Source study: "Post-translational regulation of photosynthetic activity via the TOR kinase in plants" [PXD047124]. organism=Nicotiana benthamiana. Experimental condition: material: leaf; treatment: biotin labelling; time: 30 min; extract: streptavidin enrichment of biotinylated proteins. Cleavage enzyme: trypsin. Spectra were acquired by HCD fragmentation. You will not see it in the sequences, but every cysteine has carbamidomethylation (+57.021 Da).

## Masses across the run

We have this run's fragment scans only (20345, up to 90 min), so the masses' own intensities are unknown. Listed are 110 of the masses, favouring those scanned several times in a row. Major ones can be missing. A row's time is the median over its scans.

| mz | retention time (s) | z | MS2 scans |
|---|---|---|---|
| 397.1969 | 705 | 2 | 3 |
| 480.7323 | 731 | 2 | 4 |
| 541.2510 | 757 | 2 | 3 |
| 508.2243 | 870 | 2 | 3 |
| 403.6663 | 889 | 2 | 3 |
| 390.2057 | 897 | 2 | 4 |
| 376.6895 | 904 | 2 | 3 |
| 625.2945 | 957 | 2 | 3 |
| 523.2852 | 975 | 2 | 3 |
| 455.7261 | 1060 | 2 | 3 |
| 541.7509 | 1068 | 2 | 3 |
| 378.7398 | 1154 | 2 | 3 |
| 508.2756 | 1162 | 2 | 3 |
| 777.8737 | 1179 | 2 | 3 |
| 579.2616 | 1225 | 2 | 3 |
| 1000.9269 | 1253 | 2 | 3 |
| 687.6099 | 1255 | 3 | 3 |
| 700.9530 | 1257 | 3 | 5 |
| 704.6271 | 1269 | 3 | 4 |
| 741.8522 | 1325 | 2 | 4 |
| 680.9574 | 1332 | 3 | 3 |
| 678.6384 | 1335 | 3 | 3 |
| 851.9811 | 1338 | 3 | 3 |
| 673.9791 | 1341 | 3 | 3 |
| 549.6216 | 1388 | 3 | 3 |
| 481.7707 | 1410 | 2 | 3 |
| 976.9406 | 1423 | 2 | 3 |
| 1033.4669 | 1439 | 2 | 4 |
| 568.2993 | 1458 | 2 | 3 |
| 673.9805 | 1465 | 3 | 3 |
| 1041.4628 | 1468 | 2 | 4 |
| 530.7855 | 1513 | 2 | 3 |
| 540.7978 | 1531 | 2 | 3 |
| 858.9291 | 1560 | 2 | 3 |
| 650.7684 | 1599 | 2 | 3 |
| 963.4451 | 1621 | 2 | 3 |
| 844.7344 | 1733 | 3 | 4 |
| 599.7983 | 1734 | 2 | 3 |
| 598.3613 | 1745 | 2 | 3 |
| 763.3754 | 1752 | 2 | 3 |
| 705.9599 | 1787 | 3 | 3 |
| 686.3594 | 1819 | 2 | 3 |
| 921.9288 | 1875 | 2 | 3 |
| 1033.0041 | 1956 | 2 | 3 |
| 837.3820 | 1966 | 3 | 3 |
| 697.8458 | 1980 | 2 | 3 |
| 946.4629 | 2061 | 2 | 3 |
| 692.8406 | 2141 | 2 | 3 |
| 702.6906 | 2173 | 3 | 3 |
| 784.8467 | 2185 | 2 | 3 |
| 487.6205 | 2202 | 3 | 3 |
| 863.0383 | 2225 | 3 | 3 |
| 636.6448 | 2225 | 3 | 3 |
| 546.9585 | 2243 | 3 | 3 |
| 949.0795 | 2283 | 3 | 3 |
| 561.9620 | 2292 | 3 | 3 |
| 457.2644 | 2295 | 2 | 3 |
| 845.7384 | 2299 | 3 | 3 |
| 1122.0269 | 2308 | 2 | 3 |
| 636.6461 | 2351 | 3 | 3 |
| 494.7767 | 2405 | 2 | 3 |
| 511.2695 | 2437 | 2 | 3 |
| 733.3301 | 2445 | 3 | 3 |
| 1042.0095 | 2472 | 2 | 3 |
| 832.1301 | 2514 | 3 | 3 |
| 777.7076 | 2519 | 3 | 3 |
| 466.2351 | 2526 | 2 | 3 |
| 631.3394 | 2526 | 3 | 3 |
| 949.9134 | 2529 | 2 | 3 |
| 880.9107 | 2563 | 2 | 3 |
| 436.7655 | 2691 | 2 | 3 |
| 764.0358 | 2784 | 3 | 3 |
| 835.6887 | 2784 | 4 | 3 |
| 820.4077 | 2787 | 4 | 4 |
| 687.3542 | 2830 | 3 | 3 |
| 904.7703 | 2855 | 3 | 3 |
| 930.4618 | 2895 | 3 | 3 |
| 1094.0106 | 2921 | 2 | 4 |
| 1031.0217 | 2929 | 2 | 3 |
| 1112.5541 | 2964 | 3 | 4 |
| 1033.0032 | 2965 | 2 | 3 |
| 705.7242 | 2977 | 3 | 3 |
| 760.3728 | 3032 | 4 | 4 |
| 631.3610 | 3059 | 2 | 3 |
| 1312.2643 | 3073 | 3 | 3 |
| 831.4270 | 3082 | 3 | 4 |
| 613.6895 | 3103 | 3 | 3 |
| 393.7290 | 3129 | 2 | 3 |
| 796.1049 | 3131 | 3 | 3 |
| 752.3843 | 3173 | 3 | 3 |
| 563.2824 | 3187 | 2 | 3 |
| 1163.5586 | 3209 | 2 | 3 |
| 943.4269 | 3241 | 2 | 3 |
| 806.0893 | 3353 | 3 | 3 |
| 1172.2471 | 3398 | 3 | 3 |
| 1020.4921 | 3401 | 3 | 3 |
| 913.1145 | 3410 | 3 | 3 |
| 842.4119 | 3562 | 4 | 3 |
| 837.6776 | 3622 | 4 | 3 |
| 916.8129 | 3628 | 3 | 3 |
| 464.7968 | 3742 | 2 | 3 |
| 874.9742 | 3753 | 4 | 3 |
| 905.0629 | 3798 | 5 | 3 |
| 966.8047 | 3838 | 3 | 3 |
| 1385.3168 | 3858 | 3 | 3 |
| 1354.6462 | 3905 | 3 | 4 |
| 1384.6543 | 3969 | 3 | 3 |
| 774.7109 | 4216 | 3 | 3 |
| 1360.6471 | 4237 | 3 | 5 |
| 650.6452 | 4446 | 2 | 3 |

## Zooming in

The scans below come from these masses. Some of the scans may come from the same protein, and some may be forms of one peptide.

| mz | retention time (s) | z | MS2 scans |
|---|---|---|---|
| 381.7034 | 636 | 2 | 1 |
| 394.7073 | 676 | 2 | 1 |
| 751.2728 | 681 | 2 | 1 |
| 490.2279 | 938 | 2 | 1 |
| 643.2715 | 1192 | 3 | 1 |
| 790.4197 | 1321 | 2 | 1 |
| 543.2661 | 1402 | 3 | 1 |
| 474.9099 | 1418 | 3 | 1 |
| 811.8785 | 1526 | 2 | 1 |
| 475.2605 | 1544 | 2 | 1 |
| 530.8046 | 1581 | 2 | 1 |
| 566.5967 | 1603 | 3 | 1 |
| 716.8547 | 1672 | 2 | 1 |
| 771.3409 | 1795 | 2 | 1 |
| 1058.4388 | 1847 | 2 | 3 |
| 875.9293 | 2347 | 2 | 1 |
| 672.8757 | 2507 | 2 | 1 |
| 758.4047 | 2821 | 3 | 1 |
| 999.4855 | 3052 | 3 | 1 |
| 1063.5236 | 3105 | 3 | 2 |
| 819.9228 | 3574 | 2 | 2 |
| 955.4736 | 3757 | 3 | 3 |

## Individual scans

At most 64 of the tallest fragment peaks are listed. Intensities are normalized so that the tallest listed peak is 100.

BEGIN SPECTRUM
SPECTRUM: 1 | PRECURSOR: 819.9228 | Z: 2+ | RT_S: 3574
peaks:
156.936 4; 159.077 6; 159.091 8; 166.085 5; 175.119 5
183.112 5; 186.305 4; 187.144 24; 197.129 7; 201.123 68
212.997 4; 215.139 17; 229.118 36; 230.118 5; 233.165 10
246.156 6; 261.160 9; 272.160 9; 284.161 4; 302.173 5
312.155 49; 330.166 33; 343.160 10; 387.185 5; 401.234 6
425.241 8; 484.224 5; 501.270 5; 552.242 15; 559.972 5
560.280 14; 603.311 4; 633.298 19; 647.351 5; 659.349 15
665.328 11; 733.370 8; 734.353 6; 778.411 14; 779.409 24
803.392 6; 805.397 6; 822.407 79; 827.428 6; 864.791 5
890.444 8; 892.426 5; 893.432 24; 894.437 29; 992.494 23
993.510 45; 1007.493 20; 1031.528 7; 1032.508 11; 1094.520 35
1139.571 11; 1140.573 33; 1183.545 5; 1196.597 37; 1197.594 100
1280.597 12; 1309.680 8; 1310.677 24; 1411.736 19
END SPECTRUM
Interpretation: DITLGFVDLLRDDF 0.99
Ions assigned: a2 = 201.123 | b3-H2O = 312.155 | y10 = 1196.597 | b2 = 229.118 | b3 = 330.166 | y7 = 893.432 | y8 = 992.494 | y4 = 552.242 | y6 = 778.411 | y9 = 1139.571 | y5 = 665.328 | TLG internal = 272.160 | b4-H2O = 425.241 | y11 = 1309.680 | a3 = 302.173 | y1 = 166.085

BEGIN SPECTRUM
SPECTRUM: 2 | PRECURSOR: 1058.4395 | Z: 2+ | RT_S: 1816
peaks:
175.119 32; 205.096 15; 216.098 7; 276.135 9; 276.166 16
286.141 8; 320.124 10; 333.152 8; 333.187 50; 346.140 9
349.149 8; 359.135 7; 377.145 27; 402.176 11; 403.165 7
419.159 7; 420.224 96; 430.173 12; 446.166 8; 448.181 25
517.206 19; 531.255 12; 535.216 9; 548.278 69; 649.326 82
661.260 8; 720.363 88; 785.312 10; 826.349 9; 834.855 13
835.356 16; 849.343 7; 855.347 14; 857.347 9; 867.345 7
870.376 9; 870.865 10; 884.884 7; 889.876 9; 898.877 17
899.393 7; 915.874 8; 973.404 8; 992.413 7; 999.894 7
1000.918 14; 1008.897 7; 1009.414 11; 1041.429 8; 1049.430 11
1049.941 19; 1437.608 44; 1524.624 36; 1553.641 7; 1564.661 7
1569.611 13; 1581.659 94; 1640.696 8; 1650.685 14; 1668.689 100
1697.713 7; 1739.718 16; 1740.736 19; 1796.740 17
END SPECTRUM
Interpretation: unassigned

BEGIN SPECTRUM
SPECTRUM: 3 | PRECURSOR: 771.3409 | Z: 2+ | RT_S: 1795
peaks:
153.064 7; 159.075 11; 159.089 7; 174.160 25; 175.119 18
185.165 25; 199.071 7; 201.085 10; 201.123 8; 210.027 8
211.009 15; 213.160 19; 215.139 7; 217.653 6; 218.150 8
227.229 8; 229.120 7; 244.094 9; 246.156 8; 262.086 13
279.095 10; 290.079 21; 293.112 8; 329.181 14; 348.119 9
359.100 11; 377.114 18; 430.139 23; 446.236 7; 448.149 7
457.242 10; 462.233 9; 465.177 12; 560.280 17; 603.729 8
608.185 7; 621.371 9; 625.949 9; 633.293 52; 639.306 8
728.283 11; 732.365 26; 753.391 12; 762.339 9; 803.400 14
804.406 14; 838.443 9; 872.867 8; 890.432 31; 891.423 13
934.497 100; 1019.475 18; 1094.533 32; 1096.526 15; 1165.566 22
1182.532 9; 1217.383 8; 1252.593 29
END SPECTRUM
Interpretation: CESACPTDFLSVR 0.99
Ions assigned: y8 = 934.497 | y9 = 1094.533 | y11 = 1252.593 | b4-H2O = 430.139 | y10 = 1165.566 | b2 = 290.079 | y1 = 175.119 | b3 = 377.114 | a2 = 262.086 | b3-H2O = 359.100 | y5 = 621.371 | prec-H2O 2+ = 762.339 | b4 = 448.149 | b5 = 608.185

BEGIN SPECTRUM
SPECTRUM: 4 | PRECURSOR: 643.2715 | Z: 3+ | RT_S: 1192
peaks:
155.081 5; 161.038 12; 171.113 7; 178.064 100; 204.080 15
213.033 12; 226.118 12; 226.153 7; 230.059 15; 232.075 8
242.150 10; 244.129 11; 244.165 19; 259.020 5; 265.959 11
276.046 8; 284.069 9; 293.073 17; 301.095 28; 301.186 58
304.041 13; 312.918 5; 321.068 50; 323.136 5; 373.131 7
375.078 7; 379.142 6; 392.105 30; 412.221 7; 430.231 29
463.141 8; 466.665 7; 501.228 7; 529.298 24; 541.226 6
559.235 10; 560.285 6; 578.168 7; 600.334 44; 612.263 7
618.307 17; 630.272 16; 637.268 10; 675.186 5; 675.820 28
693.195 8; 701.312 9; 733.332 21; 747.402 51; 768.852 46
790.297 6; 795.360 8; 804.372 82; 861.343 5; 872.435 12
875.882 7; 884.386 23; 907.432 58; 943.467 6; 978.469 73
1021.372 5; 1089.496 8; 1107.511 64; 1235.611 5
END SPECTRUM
Interpretation: CCAADDKEACFAVEGPK 0.99
Ions assigned: y15 2+ = 804.372 | y9 = 978.469 | y10 = 1107.511 | y3 = 301.186 | y8 = 907.432 | y7 = 747.402 | b2 = 321.068 | y14 2+ = 768.852 | y6 = 600.334 | b3 = 392.105 | y4 = 430.231 | y12 2+ = 675.820 | y5 = 529.298 | y16 2+ = 884.386 | y13 2+ = 733.332 | y2 = 244.165 | a2 = 293.073 | y11 2+ = 618.307 | CA-CO internal = 204.080 | DK internal = 244.129 | prec-H2O 3+ = 637.268 | b4 = 463.141 | CA internal = 232.075 | y15-H2O 2+ = 795.360 | b6 = 693.195 | y10-H2O = 1089.496 | b5 = 578.168 | AV internal = 171.113 | y4-H2O = 412.221 | b8-H2O 2+ = 466.665 | y2-H2O = 226.153 | ACF internal = 379.142 | b9 = 1021.372 | b6-H2O = 675.186 | y11 = 1235.611 | GP internal = 155.081

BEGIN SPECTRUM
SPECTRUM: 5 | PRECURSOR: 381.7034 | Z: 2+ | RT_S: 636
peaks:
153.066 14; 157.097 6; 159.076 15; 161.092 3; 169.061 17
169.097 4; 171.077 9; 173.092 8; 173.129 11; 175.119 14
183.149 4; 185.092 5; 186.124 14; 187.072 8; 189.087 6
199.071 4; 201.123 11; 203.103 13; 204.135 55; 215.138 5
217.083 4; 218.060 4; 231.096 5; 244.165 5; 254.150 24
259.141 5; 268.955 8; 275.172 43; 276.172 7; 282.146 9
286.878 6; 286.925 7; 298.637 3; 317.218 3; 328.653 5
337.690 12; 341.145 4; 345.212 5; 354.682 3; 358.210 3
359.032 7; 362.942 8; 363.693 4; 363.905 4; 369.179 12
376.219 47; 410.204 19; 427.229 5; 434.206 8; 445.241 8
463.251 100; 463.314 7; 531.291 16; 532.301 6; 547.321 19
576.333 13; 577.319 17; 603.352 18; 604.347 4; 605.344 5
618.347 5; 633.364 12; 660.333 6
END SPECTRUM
Interpretation: EGLSTAGK 0.99
Ions assigned: y5 = 463.251 | y2 = 204.135 | y4 = 376.219 | y3 = 275.172 | b2-H2O = 169.061 | a2 = 159.076 | y2-H2O = 186.124 | y6 = 576.333 | b4-H2O = 369.179 | y7 = 633.364 | LS-CO internal = 173.129 | LS internal = 201.123 | ST-H2O internal = 171.077 | b3-H2O = 282.146 | b2 = 187.072 | y5-H2O = 445.241 | TA internal = 173.092 | ST internal = 189.087 | y4-H2O = 358.210 | ST-CO internal = 161.092

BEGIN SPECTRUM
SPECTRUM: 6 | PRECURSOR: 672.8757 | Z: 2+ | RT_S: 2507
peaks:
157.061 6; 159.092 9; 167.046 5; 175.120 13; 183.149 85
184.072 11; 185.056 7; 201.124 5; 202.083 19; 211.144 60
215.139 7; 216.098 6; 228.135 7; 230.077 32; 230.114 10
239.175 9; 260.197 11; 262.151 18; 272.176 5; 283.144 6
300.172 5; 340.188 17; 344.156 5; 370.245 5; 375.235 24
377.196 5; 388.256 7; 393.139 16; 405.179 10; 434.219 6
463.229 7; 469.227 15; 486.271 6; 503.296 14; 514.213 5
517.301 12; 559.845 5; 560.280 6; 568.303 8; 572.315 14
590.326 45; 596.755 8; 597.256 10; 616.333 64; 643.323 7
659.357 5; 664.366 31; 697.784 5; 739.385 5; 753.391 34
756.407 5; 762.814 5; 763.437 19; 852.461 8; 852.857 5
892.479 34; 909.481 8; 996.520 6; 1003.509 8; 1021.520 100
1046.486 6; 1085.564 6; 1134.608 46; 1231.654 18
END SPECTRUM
Interpretation: IPIEEVFEQLK 0.99
Ions assigned: y8 = 1021.520 | a2 = 183.149 | y10 2+ = 616.333 | b2 = 211.144 | y9 = 1134.608 | y7 = 892.479 | y5 = 664.366 | y6 = 763.437 | y10 = 1231.654 | PIE internal = 340.188 | PIEE internal = 469.227 | y4 = 517.301 | y2 = 260.197 | FEQ internal = 405.179 | PIEEV internal = 568.303 | y8-H2O = 1003.509 | y3 = 388.256 | y3-H2O = 370.245

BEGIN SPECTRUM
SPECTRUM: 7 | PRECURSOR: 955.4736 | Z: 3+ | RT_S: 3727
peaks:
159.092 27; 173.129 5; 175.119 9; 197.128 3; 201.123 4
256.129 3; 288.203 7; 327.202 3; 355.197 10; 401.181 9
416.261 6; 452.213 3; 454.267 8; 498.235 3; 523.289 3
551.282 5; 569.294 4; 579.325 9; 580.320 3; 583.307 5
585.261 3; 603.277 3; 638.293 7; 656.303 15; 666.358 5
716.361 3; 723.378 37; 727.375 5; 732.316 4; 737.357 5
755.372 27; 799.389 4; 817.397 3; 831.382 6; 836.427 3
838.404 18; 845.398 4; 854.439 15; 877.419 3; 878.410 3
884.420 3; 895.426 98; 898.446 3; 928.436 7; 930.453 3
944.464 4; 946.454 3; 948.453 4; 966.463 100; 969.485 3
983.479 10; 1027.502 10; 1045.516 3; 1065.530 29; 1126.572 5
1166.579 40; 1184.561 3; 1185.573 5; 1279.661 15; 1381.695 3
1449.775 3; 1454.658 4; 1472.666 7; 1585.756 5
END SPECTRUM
Interpretation: none found

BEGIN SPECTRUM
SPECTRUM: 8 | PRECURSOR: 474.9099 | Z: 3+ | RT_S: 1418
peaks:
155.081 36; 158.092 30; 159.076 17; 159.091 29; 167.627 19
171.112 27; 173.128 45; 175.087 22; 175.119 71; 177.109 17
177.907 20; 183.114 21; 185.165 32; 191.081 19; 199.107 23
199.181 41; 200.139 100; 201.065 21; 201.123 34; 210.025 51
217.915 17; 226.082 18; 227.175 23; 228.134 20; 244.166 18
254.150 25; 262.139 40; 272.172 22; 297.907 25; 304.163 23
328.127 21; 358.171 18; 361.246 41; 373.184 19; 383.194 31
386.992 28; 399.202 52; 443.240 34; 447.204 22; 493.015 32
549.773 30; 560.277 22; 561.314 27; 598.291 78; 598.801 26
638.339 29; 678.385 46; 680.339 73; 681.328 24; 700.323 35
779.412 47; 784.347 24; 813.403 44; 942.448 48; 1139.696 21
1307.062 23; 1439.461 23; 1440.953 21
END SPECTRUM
Interpretation: NIPGVEICHVER 0.99
Ions assigned: a2 = 200.139 | y10 2+ = 598.291 | y1 = 175.119 | y10 3+ = 399.202 | y7 = 942.448 | y6 = 813.403 | y4-NH3 2+ = 262.139 | y5 = 700.323 | PGVE internal = 383.194 | y9 2+ = 549.773 | y1-NH3 = 158.092 | PGV internal = 254.150 | y2 = 304.163 | b10 2+ = 560.277 | b2 = 228.134

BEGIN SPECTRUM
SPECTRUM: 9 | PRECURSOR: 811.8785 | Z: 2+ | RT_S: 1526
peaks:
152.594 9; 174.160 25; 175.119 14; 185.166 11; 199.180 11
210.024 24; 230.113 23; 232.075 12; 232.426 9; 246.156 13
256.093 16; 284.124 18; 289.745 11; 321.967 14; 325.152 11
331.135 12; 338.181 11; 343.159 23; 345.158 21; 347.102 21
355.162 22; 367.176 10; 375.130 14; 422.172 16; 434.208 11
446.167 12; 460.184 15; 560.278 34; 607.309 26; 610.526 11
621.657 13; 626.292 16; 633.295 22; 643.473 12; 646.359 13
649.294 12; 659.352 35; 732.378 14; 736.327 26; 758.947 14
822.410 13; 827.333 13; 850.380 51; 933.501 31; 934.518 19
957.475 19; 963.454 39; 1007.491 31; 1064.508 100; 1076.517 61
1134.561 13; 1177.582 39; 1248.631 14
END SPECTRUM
Interpretation: VDCALTINSNLCDK 0.99
Ions assigned: y9 = 1064.508 | y7 = 850.380 | y8 = 963.454 | y10 = 1177.582 | y6 = 736.327 | CAL internal = 345.158 | DCA internal = 347.102 | y3 = 422.172 | DCAL internal = 460.184 | y11 = 1248.631 | b3 = 375.130 | y5 = 649.294 | b4 = 446.167

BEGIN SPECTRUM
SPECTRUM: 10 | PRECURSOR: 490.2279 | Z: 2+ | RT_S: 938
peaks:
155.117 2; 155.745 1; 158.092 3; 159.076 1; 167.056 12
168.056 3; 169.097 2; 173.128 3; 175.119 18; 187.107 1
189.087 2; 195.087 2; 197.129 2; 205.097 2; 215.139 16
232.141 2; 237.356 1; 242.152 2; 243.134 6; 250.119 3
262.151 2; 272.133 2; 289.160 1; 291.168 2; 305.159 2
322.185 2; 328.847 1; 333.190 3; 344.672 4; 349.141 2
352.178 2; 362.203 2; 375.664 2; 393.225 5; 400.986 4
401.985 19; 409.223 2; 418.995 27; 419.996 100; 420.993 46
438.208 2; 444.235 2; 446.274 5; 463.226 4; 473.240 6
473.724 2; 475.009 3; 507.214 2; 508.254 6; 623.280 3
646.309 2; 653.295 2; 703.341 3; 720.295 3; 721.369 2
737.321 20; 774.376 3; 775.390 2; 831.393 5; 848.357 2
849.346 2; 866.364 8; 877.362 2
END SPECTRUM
Interpretation: LENDDAFR 0.99
Ions assigned: y6 = 737.321 | y1 = 175.119 | a2 = 215.139 | y7 = 866.364 | y4 = 508.254 | b2 = 243.134 | y3 = 393.225 | y6-NH3 = 720.295 | y5 = 623.280 | y1-NH3 = 158.092 | y7-H2O = 848.357 | y2-NH3 = 305.159 | y2 = 322.185

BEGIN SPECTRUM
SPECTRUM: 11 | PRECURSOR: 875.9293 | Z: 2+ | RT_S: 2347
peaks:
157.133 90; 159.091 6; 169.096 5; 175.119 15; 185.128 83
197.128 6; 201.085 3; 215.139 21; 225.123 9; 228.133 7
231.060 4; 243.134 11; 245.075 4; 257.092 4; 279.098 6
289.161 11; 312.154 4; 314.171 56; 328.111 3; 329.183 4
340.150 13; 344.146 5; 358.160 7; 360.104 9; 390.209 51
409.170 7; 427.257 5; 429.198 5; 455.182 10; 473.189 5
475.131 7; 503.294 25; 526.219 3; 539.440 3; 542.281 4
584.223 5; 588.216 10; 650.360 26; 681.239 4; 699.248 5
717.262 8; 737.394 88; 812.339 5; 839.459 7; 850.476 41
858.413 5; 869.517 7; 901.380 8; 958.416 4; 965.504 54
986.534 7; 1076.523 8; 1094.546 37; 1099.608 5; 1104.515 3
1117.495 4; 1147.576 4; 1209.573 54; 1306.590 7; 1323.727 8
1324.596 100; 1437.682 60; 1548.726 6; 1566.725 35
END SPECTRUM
Interpretation: AIELDDEDISFITNR 0.99
Ions assigned: y11 = 1324.596 | a2 = 157.133 | y6 = 737.394 | b2 = 185.128 | y12 = 1437.682 | b3 = 314.171 | y10 = 1209.573 | y8 = 965.504 | y3 = 390.209 | y7 = 850.476 | y9 = 1094.546 | y13 = 1566.725 | y5 = 650.360 | y4 = 503.294 | IT internal = 215.139 | y1 = 175.119 | ELD-H2O internal = 340.150 | IE internal = 243.134 | y2 = 289.161 | DDE internal = 360.104 | IE-H2O internal = 225.123 | b8 = 901.380 | DDED internal = 475.131 | y11-H2O = 1306.590 | ELD internal = 358.160 | IT-H2O internal = 197.128 | y13-H2O = 1548.726 | b4 = 427.257 | LDD internal = 344.146 | ELDD internal = 473.189 | DD internal = 231.060 | ITN internal = 329.183 | DE internal = 245.075 | b5 = 542.281

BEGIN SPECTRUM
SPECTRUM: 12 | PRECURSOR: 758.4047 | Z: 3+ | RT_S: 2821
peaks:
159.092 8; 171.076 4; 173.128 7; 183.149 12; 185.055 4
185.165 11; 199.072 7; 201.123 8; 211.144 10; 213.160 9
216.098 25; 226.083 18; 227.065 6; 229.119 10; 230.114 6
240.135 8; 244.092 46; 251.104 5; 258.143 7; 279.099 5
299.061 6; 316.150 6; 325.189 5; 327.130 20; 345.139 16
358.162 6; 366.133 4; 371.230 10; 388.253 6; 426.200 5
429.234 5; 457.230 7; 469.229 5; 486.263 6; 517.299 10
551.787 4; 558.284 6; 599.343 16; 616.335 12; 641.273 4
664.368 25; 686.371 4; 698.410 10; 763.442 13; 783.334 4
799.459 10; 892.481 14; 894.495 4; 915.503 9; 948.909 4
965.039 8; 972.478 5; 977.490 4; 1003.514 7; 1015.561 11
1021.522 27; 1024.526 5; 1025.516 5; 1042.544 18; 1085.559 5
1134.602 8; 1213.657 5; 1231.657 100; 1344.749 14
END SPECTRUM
Compared with scan 6, this peptide measures about 928.46 Da heavier. Recurring here: that scan's y4, y5, y6, y7, y8, y9, y10 and y10 2+.
Interpretation: NETVDLEKIPIEEVFEQLK 0.99
Ions assigned: y10 = 1231.657 | b2 = 244.092 | y8 = 1021.522 | a2 = 216.098 | y5 = 664.368 | b3-H2O = 327.130 | b9 = 1042.544 | b2-H2O = 226.083 | b3 = 345.139 | y7 = 892.481 | y11 = 1344.749 | y6 = 763.442 | IP-CO internal = 183.149 | y10 2+ = 616.335 | y17 2+ = 1015.561 | y4 = 517.299 | y3-NH3 = 371.230 | DL internal = 229.119 | IP internal = 211.144 | y15 2+ = 915.503 | TV internal = 201.123 | y9 = 1134.602 | y16 2+ = 965.039 | TV-CO internal = 173.128 | VDLE internal = 457.230 | y8-H2O = 1003.514 | DLE internal = 358.162 | TVD internal = 316.150 | y3 = 388.253 | b2-NH3 = 227.065 | b4-H2O = 426.200 | b9-H2O = 1024.526 | b9-NH3 = 1025.516 | PIEE internal = 469.229 | TVDL internal = 429.234 | y10-H2O = 1213.657

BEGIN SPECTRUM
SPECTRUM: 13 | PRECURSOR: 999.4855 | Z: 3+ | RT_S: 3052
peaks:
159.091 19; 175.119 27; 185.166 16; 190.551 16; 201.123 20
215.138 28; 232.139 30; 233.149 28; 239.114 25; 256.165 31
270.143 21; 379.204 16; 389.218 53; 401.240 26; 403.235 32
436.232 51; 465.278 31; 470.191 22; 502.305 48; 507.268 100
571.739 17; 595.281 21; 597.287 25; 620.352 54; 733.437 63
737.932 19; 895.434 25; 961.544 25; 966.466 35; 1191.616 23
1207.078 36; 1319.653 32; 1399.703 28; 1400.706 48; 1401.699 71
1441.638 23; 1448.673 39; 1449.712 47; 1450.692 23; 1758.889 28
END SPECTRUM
Interpretation: IAAFVPNDGCLNYIEENDEVLIAGFGR 0.99
Ions assigned: y5 = 507.268 | y7 = 733.437 | y6 = 620.352 | AAFV internal = 389.218 | y4 = 436.232 | b5 = 502.305 | y13 = 1448.673 | y12 = 1319.653 | b4 = 403.235 | b3 = 256.165 | y2 = 232.139 | y1 = 175.119 | y9 = 961.544 | y3 = 379.204

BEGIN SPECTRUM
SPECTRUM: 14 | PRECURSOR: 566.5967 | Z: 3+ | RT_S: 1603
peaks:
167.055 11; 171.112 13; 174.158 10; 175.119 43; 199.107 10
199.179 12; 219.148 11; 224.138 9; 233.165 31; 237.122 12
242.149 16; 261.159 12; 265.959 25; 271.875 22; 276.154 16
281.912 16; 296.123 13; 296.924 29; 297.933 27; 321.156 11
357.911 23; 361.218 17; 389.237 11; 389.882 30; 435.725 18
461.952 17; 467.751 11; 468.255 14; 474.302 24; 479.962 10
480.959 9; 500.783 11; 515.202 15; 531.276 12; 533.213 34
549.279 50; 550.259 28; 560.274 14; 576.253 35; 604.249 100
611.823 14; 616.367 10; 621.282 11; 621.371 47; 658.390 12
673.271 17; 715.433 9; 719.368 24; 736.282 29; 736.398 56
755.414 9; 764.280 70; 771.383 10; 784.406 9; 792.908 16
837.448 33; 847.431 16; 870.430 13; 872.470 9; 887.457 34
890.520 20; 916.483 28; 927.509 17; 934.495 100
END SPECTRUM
Compared with scan 3, this peptide measures about 156.10 Da heavier. Shared peaks include that scan's y1, y5 and y8. Moved by the same mass: scan 3's b3 to 533.213 (b4 here), b4 to 604.249 (b5 here), b5 to 764.280 (b6 here).
Interpretation: RCESACPTDFLSVR 0.99
Ions assigned: y8 = 934.495 | b5 = 604.249 | b6 = 764.280 | y6 = 736.398 | y5 = 621.371 | y1 = 175.119 | a5 = 576.253 | b4 = 533.213 | y7 = 837.448 | FL-CO internal = 233.165 | a6 = 736.282 | y8-H2O = 916.483 | y6-NH3 = 719.368 | y4 = 474.302 | y3 = 361.218 | b4-H2O = 515.202 | PT-CO internal = 171.112 | FL internal = 261.159 | y8 2+ = 467.751 | PT internal = 199.107

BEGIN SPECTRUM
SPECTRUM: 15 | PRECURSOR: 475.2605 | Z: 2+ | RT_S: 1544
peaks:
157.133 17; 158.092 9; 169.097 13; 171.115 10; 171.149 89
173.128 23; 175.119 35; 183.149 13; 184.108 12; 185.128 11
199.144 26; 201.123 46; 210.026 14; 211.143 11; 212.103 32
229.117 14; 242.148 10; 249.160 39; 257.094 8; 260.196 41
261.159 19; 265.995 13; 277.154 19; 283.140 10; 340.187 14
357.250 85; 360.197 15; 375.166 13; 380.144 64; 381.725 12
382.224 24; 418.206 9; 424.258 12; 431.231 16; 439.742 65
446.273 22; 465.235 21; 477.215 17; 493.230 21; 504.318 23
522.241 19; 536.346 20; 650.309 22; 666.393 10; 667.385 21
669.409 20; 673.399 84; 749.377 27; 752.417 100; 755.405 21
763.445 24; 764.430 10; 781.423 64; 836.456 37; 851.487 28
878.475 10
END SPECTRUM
Interpretation: APNYFPLK 0.99
Ions assigned: y3 = 357.250 | y7 2+ = 439.742 | y6 = 781.423 | y2 = 260.196 | y4 = 504.318 | y5 = 667.385 | y7-NH3 2+ = 431.231 | b2 = 169.097 | PNY internal = 375.166 | y7 = 878.475 | b3 = 283.140

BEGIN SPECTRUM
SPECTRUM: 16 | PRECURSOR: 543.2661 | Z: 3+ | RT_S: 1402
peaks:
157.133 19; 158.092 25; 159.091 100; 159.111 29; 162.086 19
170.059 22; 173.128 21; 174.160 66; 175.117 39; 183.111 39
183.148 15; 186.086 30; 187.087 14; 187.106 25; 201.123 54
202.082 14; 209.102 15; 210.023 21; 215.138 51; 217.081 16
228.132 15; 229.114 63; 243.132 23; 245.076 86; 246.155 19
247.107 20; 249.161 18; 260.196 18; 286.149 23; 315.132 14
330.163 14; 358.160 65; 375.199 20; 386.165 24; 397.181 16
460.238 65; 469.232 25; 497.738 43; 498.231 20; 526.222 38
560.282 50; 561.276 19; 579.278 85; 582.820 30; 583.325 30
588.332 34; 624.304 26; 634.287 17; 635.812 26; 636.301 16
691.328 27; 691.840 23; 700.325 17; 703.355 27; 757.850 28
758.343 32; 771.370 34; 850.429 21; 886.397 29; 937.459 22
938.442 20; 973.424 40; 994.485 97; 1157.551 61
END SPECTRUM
Interpretation: LDEIYGSFDKPSEK 0.99
Ions assigned: y9 = 994.485 | y10 2+ = 579.278 | b3 = 358.160 | y4 = 460.238 | b2 = 229.114 | y10 = 1157.551 | a2 = 201.123 | y9 2+ = 497.738 | y5 = 588.332 | y13 2+ = 757.850 | b6 = 691.328 | y6 = 703.355 | b11-H2O 2+ = 624.304 | y11 2+ = 635.812 | y8 2+ = 469.232 | y8 = 937.459 | y7 = 850.429 | a3 = 330.163

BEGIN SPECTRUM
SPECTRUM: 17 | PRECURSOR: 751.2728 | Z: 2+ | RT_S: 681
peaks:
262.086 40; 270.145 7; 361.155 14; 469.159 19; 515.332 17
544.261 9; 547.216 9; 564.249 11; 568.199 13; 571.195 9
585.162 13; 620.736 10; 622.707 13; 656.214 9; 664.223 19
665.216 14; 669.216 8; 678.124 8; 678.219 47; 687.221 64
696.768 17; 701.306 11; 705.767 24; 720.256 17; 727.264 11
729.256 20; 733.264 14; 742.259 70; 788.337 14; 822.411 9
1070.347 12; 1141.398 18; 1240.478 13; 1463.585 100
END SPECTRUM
Interpretation: TCVADESHAGCEK plus a calcium ion in place of two protons (+37.947 Da), site not determined 0.90
Ions assigned: prec-H2O 2+ = 742.259 | b12 2+ = 678.219 | b2 = 262.086 | y10 = 1141.398 | b3 = 361.155 | y7 = 788.337 | b5 = 585.162 | y11 = 1240.478 | y9 = 1070.347 | y5 = 564.249 | y6 = 701.306 | y11 2+ = 620.736 | y5-NH3 = 547.216 | y10 2+ = 571.195 | b12-H2O 2+ = 669.216

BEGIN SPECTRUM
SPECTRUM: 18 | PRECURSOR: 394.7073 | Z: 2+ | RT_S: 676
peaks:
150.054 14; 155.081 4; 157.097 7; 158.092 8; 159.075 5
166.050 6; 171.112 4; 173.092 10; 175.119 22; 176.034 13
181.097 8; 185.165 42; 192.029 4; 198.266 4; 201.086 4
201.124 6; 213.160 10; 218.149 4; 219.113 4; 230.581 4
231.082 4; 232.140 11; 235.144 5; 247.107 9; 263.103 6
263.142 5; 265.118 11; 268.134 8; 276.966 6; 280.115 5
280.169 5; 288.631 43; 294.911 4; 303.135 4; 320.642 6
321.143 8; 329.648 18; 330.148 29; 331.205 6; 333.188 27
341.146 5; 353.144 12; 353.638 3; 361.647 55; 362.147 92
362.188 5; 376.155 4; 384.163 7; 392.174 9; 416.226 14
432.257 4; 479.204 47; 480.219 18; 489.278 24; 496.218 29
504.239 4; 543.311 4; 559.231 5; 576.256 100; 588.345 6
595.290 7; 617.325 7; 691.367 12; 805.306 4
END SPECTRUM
Interpretation: IVPSGCR 0.60
Ions assigned: y5 = 576.256 | y4 = 479.204 | y5 2+ = 288.631 | a2 = 185.165 | y1 = 175.119 | y6-NH3 2+ = 329.648 | b2 = 213.160 | y3 = 392.174 | y1-NH3 = 158.092 | y5-NH3 = 559.231 | y5-NH3 2+ = 280.115

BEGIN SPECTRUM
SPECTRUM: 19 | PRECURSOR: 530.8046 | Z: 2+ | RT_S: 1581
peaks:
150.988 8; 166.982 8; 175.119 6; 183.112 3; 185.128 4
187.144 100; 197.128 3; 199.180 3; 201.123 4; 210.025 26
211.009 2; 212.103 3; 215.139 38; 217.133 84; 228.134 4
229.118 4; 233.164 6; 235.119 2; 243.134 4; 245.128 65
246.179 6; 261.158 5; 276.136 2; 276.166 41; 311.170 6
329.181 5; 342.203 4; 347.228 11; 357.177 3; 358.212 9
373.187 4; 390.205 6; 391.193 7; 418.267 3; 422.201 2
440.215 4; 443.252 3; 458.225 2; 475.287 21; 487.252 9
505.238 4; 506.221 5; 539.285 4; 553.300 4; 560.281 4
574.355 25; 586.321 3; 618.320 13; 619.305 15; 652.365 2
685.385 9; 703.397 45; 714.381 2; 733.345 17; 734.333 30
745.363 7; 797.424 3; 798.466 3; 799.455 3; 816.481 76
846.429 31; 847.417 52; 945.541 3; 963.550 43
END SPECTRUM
Interpretation: MLIEVNITK 0.85
Ions assigned: a2 = 217.133 | y7 = 816.481 | b2 = 245.128 | y6 = 703.397 | y5 = 574.355 | y4 = 475.287 | b4 = 487.252 | b3 = 358.212 | y6-H2O = 685.385 | NIT-H2O internal = 311.170 | NIT internal = 329.181 | IEV internal = 342.203 | b5 = 586.321 | y7-H2O = 798.466 | y7-NH3 = 799.455
Apparently also in the isolation window: TLLDIDNTR, 2+, precursor 530.79. Ions: y1 = 175.119 | b2 = 215.139 | y2 = 276.166 | y3 = 390.205 | y5 = 618.320 | y6 = 733.345 | y7 = 846.429

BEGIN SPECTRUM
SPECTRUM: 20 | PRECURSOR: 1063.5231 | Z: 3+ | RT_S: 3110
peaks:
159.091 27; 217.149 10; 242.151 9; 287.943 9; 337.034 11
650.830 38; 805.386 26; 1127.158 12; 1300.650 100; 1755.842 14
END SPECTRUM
Interpretation: no reliable match

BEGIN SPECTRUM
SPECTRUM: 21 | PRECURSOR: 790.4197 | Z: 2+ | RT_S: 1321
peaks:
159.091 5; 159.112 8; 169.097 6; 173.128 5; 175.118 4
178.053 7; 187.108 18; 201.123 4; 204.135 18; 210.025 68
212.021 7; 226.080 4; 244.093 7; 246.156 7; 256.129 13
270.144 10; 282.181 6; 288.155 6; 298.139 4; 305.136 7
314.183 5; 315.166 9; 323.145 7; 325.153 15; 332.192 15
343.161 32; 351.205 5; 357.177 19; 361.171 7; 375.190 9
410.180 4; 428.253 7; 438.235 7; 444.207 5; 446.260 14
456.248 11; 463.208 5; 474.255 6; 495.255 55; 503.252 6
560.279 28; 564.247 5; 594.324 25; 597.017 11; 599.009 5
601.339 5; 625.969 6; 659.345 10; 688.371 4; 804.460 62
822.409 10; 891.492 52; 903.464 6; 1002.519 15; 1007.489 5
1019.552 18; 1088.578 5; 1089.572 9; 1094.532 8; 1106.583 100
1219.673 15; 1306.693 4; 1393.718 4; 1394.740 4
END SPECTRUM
Interpretation: VSSSISQSPIVYQGK 0.99
Ions assigned: y10 = 1106.583 | y7 = 804.460 | y4 = 495.255 | y8 = 891.492 | b4-H2O = 343.161 | y5 = 594.324 | y2 = 204.135 | y9 = 1019.552 | b2 = 187.108 | y11 = 1219.673 | y3 = 332.192 | y9-NH3 = 1002.519 | a5 = 446.260 | b3-H2O = 256.129 | b5-H2O = 456.248 | SSI-H2O internal = 270.144 | y3-NH3 = 315.166 | SSSI internal = 375.190 | a2 = 159.112 | b4 = 361.171 | SSI internal = 288.155 | b2-H2O = 169.097 | b5 = 474.255 | y3-H2O = 314.183 | SI-CO internal = 173.128 | y10-H2O = 1088.578 | SI internal = 201.123 | y12 = 1306.693 | y13 = 1393.718

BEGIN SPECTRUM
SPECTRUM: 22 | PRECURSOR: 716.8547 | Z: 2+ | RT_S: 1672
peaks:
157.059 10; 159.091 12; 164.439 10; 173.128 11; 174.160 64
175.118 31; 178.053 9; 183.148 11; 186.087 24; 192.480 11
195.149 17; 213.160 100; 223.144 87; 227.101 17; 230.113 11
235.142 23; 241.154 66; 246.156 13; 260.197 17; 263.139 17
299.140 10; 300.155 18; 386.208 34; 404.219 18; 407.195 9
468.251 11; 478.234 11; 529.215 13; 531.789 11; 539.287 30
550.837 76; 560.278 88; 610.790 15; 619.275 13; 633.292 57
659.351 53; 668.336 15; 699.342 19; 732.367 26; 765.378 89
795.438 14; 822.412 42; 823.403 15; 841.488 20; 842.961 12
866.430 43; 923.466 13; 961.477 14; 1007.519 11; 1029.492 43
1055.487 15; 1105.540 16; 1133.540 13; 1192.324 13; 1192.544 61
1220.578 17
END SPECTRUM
Interpretation: [+26.0157]-LTYYTPEYQTK 0.85
Ions assigned: a2 = 213.160 | b6 = 765.378 | b2-H2O = 223.144 | b2 = 241.154 | y9 = 1192.544 | y8 = 1029.492 | y7 = 866.430 | b3-H2O = 386.208 | y4 = 539.287 | b3 = 404.219 | b5 = 668.336 | PEYQT internal = 619.275

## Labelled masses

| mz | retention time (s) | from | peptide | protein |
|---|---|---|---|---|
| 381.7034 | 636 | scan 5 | EGLSTAGK | Leucine-rich repeat receptor-like serine/threonine-protein kinase At2g14440 (A0A1U7YEU4) |
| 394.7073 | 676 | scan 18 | IVPSGCR (uncertain) | 60S ribosomal protein L8-like (A0A1U7XAY0), if the peptide is right |
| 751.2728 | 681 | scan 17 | TCVADESHAGCEK and a calcium ion in place of two protons (+37.947 Da), position not fixed by the fragments | ALB of Bos taurus, a contaminant |
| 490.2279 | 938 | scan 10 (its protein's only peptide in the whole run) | LENDDAFR | Biotin--protein ligase 2 isoform X1 (A0A1U7XW43) (rests on one peptide) |
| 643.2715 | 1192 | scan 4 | CCAADDKEACFAVEGPK | ALB of Bos taurus, a contaminant |
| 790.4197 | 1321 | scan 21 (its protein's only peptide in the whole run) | VSSSISQSPIVYQGK | Mitochondrial import receptor subunit TOM9-2-like (A0A1U7YFI1) (rests on one peptide) |
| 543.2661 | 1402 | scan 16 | LDEIYGSFDKPSEK | 60S ribosomal protein L4-1-like (A0A1U7YQQ1) |
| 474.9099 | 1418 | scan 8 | NIPGVEICHVER | 60S ribosomal protein L4-1-like (A0A1U7YQQ1) |
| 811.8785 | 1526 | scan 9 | VDCALTINSNLCDK | Sulfhydryl oxidase (A0A1U7WPE1) |
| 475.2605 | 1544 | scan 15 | APNYFPLK | Leucine-rich repeat receptor-like serine/threonine-protein kinase At2g14440 (A0A1U7YEU4) |
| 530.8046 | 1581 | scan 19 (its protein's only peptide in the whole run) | MLIEVNITK | Uncharacterized protein LOC104241907 (A0A1U7Y7E0) (rests on one peptide) |
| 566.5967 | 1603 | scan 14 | RCESACPTDFLSVR | psaC |
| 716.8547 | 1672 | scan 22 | [+26.0157]-LTYYTPEYQTK | rbcL |
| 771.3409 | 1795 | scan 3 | CESACPTDFLSVR | psaC |
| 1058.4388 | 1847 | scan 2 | not assigned | - |
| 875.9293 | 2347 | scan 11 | AIELDDEDISFITNR | Hsp70-Hsp90 organizing protein 3-like (A0AC58TQY0) |
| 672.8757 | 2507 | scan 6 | IPIEEVFEQLK | Plasma membrane ATPase (A0A1U7YHG3) |
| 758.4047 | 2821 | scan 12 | NETVDLEKIPIEEVFEQLK | Plasma membrane ATPase (A0A1U7YHG3) |
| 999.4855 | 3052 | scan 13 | IAAFVPNDGCLNYIEENDEVLIAGFGR | 40S ribosomal protein S23 (A0A1U7W217) |
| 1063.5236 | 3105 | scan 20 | not assigned | - |
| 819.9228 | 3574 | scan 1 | DITLGFVDLLRDDF | rbcL |
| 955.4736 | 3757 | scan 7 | not assigned | - |

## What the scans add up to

- Scans 1 and 22: 2 peptides of Ribulose bisphosphate carboxylase large chain (rbcL, Q3C1J4, Nicotiana sylvestris). These scans cover residues 22-32 and 340-353 of its 477 residues.
- Scans 3 and 14: 2 peptides of Photosystem I iron-sulfur center (psaC, Q3C1Q3, Nicotiana sylvestris). These scans cover residues 53-66 of its 81 residues.
- Scans 4 and 17: 2 peptides of Albumin (ALB, P02769, Bos taurus), a common contaminant. These scans cover residues 76-88 and 581-597 of its 607 residues.
- Scans 5 and 15: 2 peptides of Leucine-rich repeat receptor-like serine/threonine-protein kinase At2g14440 (LOC104244132, A0A1U7YEU4, Nicotiana sylvestris). These scans cover residues 254-261 and 549-556 of its 629 residues.
- Scans 6 and 12: 2 peptides of Plasma membrane ATPase (LOC104244523, A0A1U7YHG3, Nicotiana sylvestris). These scans cover residues 12-30 of its 952 residues.
- Scans 8 and 16: 2 peptides of 60S ribosomal protein L4-1-like (LOC104247289, A0A1U7YQQ1, Nicotiana sylvestris). These scans cover residues 228-239 and 265-278 of its 405 residues.